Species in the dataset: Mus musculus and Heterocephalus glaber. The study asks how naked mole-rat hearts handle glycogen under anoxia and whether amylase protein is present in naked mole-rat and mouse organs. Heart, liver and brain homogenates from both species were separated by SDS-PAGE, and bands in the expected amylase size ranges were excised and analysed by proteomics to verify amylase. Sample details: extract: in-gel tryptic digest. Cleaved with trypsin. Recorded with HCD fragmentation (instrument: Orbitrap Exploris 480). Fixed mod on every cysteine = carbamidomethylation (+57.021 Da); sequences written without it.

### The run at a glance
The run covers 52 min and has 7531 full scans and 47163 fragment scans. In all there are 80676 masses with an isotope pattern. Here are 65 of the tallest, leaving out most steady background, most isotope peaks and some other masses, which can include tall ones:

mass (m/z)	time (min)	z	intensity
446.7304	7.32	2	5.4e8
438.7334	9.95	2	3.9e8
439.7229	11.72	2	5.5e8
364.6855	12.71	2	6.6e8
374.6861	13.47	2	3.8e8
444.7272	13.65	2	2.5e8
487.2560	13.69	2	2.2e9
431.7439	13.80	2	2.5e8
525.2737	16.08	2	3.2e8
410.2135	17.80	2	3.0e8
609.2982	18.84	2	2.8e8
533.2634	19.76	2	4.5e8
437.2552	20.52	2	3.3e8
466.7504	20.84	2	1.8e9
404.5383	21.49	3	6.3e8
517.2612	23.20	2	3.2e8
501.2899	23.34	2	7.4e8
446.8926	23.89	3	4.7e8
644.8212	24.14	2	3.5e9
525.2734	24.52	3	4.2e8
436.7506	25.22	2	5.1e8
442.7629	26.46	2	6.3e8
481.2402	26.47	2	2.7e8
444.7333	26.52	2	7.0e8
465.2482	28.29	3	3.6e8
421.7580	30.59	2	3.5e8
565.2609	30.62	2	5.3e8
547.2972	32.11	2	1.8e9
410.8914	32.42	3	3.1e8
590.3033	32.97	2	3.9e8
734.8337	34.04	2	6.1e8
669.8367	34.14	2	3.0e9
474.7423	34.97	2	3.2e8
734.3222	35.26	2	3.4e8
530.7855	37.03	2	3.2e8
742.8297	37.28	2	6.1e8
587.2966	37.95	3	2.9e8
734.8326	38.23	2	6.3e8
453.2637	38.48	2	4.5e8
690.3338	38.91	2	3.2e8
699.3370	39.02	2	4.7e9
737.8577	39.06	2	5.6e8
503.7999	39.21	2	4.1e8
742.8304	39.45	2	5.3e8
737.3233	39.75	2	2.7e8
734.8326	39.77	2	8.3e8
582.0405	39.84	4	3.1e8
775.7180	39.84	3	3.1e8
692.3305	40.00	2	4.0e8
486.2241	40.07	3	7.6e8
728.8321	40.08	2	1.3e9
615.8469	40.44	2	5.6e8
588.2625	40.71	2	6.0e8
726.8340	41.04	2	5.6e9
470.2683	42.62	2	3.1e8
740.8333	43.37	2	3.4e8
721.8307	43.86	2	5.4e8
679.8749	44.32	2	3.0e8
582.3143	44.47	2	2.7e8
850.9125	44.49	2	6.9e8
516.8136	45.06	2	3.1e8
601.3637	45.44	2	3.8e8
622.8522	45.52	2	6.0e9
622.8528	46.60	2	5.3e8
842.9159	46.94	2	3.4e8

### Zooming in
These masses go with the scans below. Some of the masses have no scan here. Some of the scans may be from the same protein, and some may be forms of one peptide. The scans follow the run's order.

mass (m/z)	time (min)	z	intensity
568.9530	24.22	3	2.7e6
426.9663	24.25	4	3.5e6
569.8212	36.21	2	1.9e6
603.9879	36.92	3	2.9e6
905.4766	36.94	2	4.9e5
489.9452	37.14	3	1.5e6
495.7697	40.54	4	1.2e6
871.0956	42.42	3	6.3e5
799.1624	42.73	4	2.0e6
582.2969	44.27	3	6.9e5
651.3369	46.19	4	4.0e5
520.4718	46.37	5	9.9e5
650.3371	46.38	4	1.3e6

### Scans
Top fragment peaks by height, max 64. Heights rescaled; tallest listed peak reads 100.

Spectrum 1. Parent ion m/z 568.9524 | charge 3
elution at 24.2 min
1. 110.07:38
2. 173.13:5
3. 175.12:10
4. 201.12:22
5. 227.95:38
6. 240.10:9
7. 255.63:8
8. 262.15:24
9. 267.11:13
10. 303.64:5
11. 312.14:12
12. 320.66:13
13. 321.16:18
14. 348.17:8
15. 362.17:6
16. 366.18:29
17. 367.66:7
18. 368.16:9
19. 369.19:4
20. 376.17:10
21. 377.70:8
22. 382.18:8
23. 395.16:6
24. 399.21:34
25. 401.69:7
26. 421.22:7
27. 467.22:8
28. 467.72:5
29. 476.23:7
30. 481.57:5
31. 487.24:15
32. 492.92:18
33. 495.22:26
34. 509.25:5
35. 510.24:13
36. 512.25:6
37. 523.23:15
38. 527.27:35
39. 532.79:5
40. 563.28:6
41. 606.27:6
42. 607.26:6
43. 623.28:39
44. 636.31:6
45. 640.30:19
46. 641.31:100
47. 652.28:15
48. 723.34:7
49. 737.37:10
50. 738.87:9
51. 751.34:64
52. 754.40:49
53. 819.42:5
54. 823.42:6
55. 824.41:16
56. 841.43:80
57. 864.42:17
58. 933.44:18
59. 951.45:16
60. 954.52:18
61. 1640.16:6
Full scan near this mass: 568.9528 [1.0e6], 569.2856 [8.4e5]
Peak labels:
641.31	y5
841.43	y7
751.34	b6
754.40	y6
623.28	b5
110.07	imm(H)
527.27	y4
399.21	y3
366.18	b3
495.22	b4
262.15	y2
201.12	a2
492.92	y12^3
321.16	y5^2
954.52	y8
933.44	b8-H2O
864.42	b7
824.41	y7-NH3
951.45	b8
523.23	HEQQ internal
510.24	y4-NH3
267.11	HE internal
312.14	b5^2
376.17	b6^2
737.37	y6-NH3
175.12	y1
738.87	y12^2
348.17	b3-H2O
255.63	y4-NH3^2
382.18	y3-NH3
377.70	y6^2
467.22	b8-H2O^2
723.34	a6
421.22	y7^2
367.66	b6-NH3^2
476.23	b8^2
823.42	y7-H2O
395.16	HEQ internal
563.28	parent-NH3^3
532.79	y9-H2O^2
467.72	b8-NH3^2
369.19	y6-NH3^2
Top hit: DLHEQQLSLNQHSR
Match confidence: 99%
Protein: NAD kinase 2, mitochondrial (Nadk2, A0AAX6PCV3, Heterocephalus glaber)

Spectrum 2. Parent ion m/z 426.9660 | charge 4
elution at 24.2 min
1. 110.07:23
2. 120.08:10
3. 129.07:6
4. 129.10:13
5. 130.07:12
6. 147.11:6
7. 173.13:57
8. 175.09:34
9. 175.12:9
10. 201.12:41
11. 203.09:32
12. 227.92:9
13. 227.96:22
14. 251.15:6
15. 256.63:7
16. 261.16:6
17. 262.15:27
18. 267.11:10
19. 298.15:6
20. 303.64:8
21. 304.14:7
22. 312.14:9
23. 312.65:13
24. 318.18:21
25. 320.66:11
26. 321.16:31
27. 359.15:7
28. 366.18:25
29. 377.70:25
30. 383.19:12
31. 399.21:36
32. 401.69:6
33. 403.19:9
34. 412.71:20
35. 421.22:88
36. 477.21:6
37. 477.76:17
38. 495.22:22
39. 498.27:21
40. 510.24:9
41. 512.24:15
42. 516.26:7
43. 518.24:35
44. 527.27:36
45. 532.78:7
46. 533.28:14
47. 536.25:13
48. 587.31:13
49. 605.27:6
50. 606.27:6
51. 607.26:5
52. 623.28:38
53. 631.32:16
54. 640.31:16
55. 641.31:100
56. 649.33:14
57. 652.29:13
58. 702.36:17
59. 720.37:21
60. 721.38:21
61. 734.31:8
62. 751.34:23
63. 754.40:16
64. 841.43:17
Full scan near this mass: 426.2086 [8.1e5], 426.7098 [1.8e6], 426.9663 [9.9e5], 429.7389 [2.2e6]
Same neutral mass as scan 1, at another charge and at about the same time. Recurring here: scan 1's y3, y4, y5, y5^2, y6, y6^2, y7 and y7^2.
Peak labels:
641.31	y5
421.22	y7^2
201.12	a2
623.28	b5
527.27	y4
399.21	y3
321.16	y5^2
262.15	y2
377.70	y6^2
366.18	b3
751.34	b6
110.07	imm(H)
495.22	b4
412.71	y7-NH3^2
477.76	y8^2
841.43	y7
754.40	y6
533.28	y9-NH3^2
312.65	y5-NH3^2
267.11	HE internal
510.24	y4-NH3
175.12	y1
312.14	b5^2
734.31	b6-NH3
605.27	b5-H2O
477.21	b4-H2O
251.15	LH internal
Top hit: DLHEQQLSLNQHSR
Match confidence: 99%
Protein: NAD kinase 2, mitochondrial (Nadk2, A0AAX6PCV3, Heterocephalus glaber)

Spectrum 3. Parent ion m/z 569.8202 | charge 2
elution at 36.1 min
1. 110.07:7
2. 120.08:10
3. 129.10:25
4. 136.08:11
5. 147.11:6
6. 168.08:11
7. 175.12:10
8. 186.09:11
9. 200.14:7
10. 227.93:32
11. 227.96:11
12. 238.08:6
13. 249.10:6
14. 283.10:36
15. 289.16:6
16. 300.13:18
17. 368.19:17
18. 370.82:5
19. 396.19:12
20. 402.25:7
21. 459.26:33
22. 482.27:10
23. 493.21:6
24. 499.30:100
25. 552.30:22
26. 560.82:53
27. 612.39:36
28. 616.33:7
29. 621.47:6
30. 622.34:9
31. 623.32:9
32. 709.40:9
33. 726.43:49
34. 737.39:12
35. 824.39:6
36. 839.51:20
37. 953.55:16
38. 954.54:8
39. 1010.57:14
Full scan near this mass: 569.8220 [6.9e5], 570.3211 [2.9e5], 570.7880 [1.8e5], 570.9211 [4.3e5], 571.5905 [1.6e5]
Peak labels:
499.30	y4
560.82	parent-H2O^2
726.43	y6
283.10	b3-NH3
612.39	y5
839.51	y7
300.13	b3
953.55	y8
1010.57	y9
396.19	b4-NH3
737.39	b7
168.08	b2-H2O
186.09	b2
175.12	y1
482.27	y4-NH3
709.40	y6-NH3
622.34	b6-H2O
402.25	y3
289.16	y2
Top hit: QGNLNLPLNR
Match confidence: 99%
Protein: NAD kinase 2, mitochondrial (Nadk2, A0AAX6PCV3, Heterocephalus glaber)

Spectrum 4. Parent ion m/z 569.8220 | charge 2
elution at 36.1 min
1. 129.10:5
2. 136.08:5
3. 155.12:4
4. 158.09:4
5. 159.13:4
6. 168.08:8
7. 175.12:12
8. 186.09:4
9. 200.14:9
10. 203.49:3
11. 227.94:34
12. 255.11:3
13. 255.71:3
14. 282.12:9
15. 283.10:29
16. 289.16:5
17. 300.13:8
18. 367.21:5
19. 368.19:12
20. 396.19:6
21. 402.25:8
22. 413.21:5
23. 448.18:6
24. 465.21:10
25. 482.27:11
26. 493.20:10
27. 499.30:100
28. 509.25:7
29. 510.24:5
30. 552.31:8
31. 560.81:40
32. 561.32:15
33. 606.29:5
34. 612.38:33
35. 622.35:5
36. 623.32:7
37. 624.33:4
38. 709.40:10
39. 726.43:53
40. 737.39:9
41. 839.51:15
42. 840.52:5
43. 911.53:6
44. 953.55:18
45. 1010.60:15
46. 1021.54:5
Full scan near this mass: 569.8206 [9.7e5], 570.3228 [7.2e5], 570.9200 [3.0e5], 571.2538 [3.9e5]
Same precursor as scan 3 and at about the same time. The peaks in common include that scan's y1, y2, y3, y4, y5, y6, y7 and y8.
Peak labels:
499.30	y4
726.43	y6
560.81	parent-H2O^2
612.38	y5
283.10	b3-NH3
953.55	y8
839.51	y7
175.12	y1
482.27	y4-NH3
709.40	y6-NH3
737.39	b7
282.12	b3-H2O
168.08	b2-H2O
300.13	b3
402.25	y3
623.32	b6-NH3
509.25	b5-H2O
396.19	b4-NH3
413.21	b4
289.16	y2
510.24	b5-NH3
186.09	b2
158.09	a2
Top hit: QGNLNLPLNR
Match confidence: 99%
Protein: NAD kinase 2, mitochondrial (Nadk2, A0AAX6PCV3, Heterocephalus glaber)

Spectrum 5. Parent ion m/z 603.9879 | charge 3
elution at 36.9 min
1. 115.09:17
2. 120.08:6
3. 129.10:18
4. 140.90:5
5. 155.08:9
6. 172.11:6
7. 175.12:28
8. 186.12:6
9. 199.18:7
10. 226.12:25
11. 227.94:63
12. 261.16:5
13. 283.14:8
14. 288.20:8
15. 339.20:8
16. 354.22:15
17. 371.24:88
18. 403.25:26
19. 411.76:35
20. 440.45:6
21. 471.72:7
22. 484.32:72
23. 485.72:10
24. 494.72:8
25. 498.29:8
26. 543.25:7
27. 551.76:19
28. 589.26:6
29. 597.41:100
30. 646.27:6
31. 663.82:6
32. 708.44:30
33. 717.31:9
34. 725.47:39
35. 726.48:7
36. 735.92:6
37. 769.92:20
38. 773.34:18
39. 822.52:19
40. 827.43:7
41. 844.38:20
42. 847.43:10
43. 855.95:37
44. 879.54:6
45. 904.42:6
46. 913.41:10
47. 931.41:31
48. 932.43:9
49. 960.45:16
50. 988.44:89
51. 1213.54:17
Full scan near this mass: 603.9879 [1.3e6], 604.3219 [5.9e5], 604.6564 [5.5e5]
Peak labels:
597.41	y5
988.44	b10
371.24	y3
484.32	y4
725.47	y6
855.95	y16^2
411.76	y7^2
931.41	b9
708.44	y6-NH3
175.12	y1
403.25	y7-NH3^2
226.12	PQ internal
769.92	y14^2
844.38	b8
822.52	y7
773.34	b7
129.10	a2
1213.54	b12
354.22	y3-NH3
485.72	b10-H2O^2
913.41	b9-H2O
847.43	y16-NH3^2
155.08	GP internal
494.72	b10^2
339.20	PQL internal
283.14	GPQ internal
827.43	y15^2
543.25	b11^2
663.82	b13^2
879.54	y8
186.12	y3^2
Top hit: VGDERSEASGPQLLPVR
Match confidence: 99%
Protein: NAD kinase 2, mitochondrial (Nadk2, A0AAX6PCV3, Heterocephalus glaber)

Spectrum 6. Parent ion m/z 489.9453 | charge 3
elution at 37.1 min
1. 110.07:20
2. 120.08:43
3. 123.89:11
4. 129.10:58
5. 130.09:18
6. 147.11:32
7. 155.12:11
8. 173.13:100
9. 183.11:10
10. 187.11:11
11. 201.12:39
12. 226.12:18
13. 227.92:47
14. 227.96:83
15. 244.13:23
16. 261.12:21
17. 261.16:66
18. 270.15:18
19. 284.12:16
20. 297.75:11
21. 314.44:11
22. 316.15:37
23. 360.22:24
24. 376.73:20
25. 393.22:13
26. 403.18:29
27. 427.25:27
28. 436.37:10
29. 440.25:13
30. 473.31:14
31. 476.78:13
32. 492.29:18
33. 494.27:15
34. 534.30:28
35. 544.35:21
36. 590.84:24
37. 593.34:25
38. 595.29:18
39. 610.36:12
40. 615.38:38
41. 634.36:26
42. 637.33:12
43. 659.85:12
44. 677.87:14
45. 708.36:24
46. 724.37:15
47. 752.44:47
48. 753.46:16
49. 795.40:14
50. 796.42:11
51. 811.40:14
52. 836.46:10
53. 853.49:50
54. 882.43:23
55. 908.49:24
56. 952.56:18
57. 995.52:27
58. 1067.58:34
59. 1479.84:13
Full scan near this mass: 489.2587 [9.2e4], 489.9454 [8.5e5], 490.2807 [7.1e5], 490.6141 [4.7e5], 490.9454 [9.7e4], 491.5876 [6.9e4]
Peak labels:
173.13	a2
261.16	y2
129.10	y1-H2O
853.49	y8
752.44	y7
201.12	b2
615.38	y6
316.15	SLD internal
1067.58	y10
147.11	y1
403.18	SSLD internal
534.30	y10^2
995.52	b10
427.25	y8^2
634.36	y12^2
360.22	y3
590.84	y11^2
244.13	y2-NH3
544.35	y5
376.73	y7^2
110.07	imm(H)
952.56	y9
130.09	y1-NH3
270.15	b3-H2O
677.87	y13^2
473.31	y4
476.78	y9^2
393.22	HAAL internal
836.46	y8-NH3
183.11	b2-H2O
Top hit: LSSLDVTHAALVNK
Match confidence: 99%
Protein: Glycine N-acyltransferase-like protein (GW7_04922, G5AP40, Heterocephalus glaber)

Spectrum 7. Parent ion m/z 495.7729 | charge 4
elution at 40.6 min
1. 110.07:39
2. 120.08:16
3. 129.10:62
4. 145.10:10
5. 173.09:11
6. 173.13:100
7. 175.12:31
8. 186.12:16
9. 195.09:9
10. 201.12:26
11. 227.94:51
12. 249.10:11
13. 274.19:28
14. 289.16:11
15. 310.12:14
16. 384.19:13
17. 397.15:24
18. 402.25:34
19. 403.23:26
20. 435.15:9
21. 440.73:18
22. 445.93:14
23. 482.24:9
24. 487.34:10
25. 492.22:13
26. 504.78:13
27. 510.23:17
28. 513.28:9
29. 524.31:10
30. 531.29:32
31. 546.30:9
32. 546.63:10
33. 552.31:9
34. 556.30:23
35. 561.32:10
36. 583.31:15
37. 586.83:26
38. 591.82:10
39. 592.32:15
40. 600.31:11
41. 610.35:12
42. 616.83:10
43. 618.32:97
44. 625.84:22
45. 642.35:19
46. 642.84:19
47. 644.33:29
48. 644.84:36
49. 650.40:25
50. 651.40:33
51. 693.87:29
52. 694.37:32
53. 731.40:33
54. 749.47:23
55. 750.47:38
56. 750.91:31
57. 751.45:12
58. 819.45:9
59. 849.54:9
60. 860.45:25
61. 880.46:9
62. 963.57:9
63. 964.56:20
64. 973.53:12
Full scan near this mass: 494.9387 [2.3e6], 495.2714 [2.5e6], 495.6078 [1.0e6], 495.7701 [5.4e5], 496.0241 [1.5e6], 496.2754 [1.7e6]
Peak labels:
110.07	imm(H)
644.84	y11^2 iso1
694.37	y12^2 iso1
175.12	y1
693.87	y12^2
644.33	y11^2
274.19	y2
586.83	y10^2
403.23	y3
186.12	a2
592.32	b5
546.63	y14^3 iso1
546.30	y14^3
513.28	LRNE internal
Top hit: NVQHIVDSLRNEGIEVR isolated at M+2
Match confidence: 70%
Close rivals: another sequence or form (30%)
Protein: NAD kinase 2, mitochondrial (Nadk2, A0AAX6PCV3, Heterocephalus glaber), if the peptide is right

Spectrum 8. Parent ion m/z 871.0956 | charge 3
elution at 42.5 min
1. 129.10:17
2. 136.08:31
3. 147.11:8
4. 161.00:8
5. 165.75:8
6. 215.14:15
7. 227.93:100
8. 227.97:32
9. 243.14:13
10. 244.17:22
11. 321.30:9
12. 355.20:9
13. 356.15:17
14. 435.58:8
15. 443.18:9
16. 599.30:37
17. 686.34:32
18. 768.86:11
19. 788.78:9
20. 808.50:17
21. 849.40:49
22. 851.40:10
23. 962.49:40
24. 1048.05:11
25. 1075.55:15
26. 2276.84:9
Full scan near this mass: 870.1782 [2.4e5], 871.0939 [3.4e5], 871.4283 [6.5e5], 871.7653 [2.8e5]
Peak labels:
849.40	y7
962.49	y8
599.30	y5
686.34	y6
136.08	imm(Y)
244.17	y2
356.15	PEE internal
129.10	y1-H2O
215.14	a2
243.14	b2
768.86	b13^2
443.18	SPEE internal
355.20	y3-H2O
147.11	y1
Top hit: ELVEKVTDEYNESLLYSPEEPK
Match confidence: 90%
Protein: NAD kinase 2, mitochondrial (Nadk2, A0AAX6PCV3, Heterocephalus glaber)

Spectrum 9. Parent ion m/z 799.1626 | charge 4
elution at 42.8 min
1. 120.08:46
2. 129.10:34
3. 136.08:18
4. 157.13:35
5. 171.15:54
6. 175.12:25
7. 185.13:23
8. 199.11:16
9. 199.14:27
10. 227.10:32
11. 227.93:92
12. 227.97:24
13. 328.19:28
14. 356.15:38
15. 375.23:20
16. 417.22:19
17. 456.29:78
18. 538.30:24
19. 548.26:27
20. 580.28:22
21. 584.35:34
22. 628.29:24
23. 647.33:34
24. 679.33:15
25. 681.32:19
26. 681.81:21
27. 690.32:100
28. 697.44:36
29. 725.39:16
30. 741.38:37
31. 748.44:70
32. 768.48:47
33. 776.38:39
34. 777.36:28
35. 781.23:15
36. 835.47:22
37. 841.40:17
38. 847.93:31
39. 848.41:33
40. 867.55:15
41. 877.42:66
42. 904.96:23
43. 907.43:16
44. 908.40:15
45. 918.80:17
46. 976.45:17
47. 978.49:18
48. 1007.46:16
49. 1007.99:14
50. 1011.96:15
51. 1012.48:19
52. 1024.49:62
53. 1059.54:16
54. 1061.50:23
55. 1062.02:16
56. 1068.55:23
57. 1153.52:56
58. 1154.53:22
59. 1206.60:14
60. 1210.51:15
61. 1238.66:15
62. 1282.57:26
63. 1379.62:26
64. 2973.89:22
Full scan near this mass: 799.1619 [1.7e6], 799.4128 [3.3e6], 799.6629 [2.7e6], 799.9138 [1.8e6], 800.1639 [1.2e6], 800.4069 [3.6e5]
Peak labels:
748.44	y6
171.15	a2
120.08	imm(F)
741.38	b14-H2O^2
848.41	b24^3
847.93	y15^2
328.19	b3
199.14	b2
175.12	y1
538.30	y4
628.29	PKTDEG internal
904.96	y16^2
1068.55	b10
835.47	y7
375.23	y3
136.08	imm(Y)
978.49	y17^2
1059.54	y9-H2O
1238.66	b12
1206.60	y10
Top hit: VVELPKTDEGLGFNVM[Oxidation]GGKEQNSPIYISR
Match confidence: 90%
Protein: Protein lin-7 homolog A (Lin7a, Q8JZS0, Mus musculus)
Looks chimeric with: HHAAYVNNLNATEEKYQEALVKGDVTTQVALQPALR (5+, m/z 799.22): y4 456.29, y5 584.35, b6 679.33, y6 697.44, y7 768.48

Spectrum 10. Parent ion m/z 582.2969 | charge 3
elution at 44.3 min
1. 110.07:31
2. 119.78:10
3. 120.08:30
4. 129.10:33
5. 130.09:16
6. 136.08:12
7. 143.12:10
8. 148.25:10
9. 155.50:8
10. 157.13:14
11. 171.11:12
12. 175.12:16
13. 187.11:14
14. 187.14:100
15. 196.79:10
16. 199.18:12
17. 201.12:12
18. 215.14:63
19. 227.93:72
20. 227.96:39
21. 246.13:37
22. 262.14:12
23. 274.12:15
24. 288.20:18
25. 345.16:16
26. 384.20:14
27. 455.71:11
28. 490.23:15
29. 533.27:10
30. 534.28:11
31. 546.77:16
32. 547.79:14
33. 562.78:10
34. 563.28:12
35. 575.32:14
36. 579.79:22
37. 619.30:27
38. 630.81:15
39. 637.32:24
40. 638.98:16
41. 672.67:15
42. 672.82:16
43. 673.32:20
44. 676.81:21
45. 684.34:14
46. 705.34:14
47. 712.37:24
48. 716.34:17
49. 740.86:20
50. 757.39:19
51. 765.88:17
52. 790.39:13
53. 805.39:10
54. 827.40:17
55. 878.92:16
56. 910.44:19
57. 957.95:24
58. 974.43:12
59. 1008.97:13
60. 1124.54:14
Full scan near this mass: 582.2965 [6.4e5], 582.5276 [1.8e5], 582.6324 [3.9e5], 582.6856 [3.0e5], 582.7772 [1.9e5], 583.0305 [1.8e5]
Peak labels:
187.14	a2
215.14	b2
110.07	imm(H)
712.37	y6
579.79	y10^2
673.32	y11^2 iso1
910.44	y8-CH4SO
288.20	y2
765.88	y13^2
827.40	y7
716.34	y12^2
345.16	SWA internal
175.12	y1
672.82	y11^2
575.32	y5
547.79	y10-CH4SO^2
684.34	y12-CH4SO^2
974.43	y8
Top hit: TLVSWALM[Oxidation]DHTGELR
Match confidence: 99%
Protein: Glycine N-acyltransferase-like protein (GW7_04922, G5AP40, Heterocephalus glaber)

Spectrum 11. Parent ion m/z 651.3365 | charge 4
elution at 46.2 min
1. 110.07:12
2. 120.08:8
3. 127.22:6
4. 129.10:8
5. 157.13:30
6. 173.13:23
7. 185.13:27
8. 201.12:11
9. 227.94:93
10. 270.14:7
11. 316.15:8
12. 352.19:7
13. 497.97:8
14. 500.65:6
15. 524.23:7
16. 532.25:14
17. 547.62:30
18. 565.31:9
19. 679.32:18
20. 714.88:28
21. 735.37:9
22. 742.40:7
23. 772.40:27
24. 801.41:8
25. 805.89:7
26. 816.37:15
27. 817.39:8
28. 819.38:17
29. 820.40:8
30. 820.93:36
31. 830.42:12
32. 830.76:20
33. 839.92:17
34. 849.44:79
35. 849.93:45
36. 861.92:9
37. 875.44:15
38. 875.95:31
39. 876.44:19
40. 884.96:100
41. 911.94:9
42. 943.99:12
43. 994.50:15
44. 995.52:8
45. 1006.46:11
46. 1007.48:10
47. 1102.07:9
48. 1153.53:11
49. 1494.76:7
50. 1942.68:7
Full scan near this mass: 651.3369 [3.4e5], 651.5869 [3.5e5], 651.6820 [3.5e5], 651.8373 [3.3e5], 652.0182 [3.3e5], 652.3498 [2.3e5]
Relative to scan 6, the neutral mass is about 1134.50 Da heavier. Recurring here: that scan's b2 and b10. Moved by the same mass, divided by the ion's charge: scan 6's y7^2 to 943.99 (y16^2 here), y8^2 to 994.50 (y17^2 here).
Peak labels:
884.96	b16-H2O^2
875.95	y15^2 iso1
772.40	y20^3
173.13	a2
830.76	y22^3 iso1
679.32	y6
839.92	y14^2
875.44	y15^2
994.50	y17^2
816.37	y7
532.25	y5
943.99	y16^2
110.07	imm(H)
830.42	y22^3
1153.53	y9
1006.46	y8
201.12	b2
316.15	SLD internal
120.08	imm(F)
801.41	y21^3
995.52	b10
270.14	b3-H2O
Top hit: LSSLDVTHAALVNKFW[Trp->Kynurenin]HFGGNER
Match confidence: 90%
Protein: Glycine N-acyltransferase-like protein (GW7_04922, G5AP40, Heterocephalus glaber)

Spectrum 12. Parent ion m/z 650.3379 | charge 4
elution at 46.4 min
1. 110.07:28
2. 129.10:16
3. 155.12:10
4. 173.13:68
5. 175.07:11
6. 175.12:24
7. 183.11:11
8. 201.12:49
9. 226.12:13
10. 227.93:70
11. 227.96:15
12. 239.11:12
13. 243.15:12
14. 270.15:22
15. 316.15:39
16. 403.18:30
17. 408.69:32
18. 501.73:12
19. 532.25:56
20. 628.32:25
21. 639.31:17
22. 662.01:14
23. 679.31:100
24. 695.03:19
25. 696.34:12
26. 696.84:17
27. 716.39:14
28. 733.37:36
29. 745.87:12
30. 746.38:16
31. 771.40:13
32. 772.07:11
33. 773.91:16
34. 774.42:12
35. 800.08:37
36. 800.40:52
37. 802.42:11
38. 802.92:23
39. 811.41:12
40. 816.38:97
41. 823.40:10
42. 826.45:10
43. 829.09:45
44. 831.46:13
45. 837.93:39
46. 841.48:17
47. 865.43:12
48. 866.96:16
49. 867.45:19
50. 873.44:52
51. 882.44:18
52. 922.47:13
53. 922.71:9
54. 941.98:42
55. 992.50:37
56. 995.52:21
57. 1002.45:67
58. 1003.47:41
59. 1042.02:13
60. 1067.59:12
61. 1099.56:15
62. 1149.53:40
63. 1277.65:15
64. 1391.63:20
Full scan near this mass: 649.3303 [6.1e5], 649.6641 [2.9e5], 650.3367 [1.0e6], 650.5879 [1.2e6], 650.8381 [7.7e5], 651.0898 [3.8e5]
Against scan 11, the neutral mass is about 3.99 Da lighter. Recurring here: that scan's b2, b10, y5, y6 and y7. Moved by the same mass, divided by the ion's charge: scan 11's y8 to 1002.45, y9 to 1149.53, y14^2 to 837.93, y15^2 to 873.44, y16^2 to 941.98.
Peak labels:
679.31	y6
816.38	y7
173.13	a2
1002.45	y8
532.25	y5
873.44	y15^2
201.12	b2
829.09	y22^3
941.98	y16^2
1149.53	y9
837.93	y14^2
316.15	SLD internal
992.50	y17^2
800.08	y21^3
733.37	y19^3
408.69	y7^2
403.18	SSLD internal
110.07	imm(H)
628.32	y16^3
175.12	y1
270.15	b3-H2O
995.52	b10
695.03	y18^3
639.31	y10^2
696.84	y11^2 iso1
1099.56	y19^2
716.39	b7
662.01	y17^3
1042.02	y18^2
243.15	NK internal
239.11	TH internal
745.87	y12^2
696.34	y11^2
501.73	y8^2
802.42	y13^2
183.11	b2-H2O
175.07	SS internal
Top hit: LSSLDVTHAALVNKFWHFGGNER
Match confidence: 99%
Protein: Glycine N-acyltransferase-like protein (GW7_04922, G5AP40, Heterocephalus glaber)

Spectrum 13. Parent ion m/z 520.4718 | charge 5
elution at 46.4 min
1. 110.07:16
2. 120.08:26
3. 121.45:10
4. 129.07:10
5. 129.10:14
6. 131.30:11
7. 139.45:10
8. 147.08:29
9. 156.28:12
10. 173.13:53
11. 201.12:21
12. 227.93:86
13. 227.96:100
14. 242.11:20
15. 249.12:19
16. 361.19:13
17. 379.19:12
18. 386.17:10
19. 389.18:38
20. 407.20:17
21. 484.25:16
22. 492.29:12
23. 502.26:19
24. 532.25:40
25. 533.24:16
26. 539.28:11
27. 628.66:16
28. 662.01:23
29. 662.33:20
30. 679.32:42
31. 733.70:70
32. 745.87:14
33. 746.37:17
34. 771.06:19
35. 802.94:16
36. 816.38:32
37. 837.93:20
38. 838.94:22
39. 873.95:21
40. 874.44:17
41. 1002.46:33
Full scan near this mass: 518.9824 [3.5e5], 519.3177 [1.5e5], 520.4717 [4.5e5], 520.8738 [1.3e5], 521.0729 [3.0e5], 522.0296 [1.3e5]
Same neutral mass as scan 12, at another charge and at about the same time. The peaks in common include scan 12's b2, y5, y6, y7, y8, y12^2, y14^2 and y17^3.
Peak labels:
173.13	a2
679.32	y6
532.25	y5
1002.46	y8
816.38	y7
120.08	imm(F)
662.01	y17^3
201.12	b2
837.93	y14^2
771.06	y20^3
746.37	y12^2 iso1
110.07	imm(H)
745.87	y12^2
Top hit: LSSLDVTHAALVNKFWHFGGNER
Match confidence: 90%
Protein: Glycine N-acyltransferase-like protein (GW7_04922, G5AP40, Heterocephalus glaber)

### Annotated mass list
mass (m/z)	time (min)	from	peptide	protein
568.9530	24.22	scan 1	DLHEQQLSLNQHSR	Nadk2
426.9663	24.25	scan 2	DLHEQQLSLNQHSR	Nadk2
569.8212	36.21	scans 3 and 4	QGNLNLPLNR	Nadk2
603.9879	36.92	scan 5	VGDERSEASGPQLLPVR	Nadk2
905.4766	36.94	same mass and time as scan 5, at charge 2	VGDERSEASGPQLLPVR	Nadk2
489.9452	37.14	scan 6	LSSLDVTHAALVNK	Glycine N-acyltransferase-like protein (G5AP40)
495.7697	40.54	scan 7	NVQHIVDSLRNEGIEVR isolated at M+2 (uncertain)	Nadk2, if the peptide is right
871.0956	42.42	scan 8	ELVEKVTDEYNESLLYSPEEPK	Nadk2
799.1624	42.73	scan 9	VVELPKTDEGLGFNVM[Oxidation]GGKEQNSPIYISR	Lin7a
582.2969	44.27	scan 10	TLVSWALM[Oxidation]DHTGELR	Glycine N-acyltransferase-like protein (G5AP40)
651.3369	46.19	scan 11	LSSLDVTHAALVNKFW[Trp->Kynurenin]HFGGNER	Glycine N-acyltransferase-like protein (G5AP40)
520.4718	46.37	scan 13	LSSLDVTHAALVNKFWHFGGNER	Glycine N-acyltransferase-like protein (G5AP40)
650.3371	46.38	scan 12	LSSLDVTHAALVNKFWHFGGNER	Glycine N-acyltransferase-like protein (G5AP40)

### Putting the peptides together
- Scans 1, 2, 3, 4, 5 and 8: 4 peptides of NAD kinase 2, mitochondrial (Nadk2, A0AAX6PCV3, Heterocephalus glaber). These scans cover residues 228-241, 248-264 and 354-385 of its 455 residues. Scan 7 may belong here too.
- Scans 6, 10, 11, 12 and 13: 3 peptides of Glycine N-acyltransferase-like protein (GW7_04922, G5AP40, Heterocephalus glaber). These scans cover residues 170-192 and 215-229 of its 296 residues.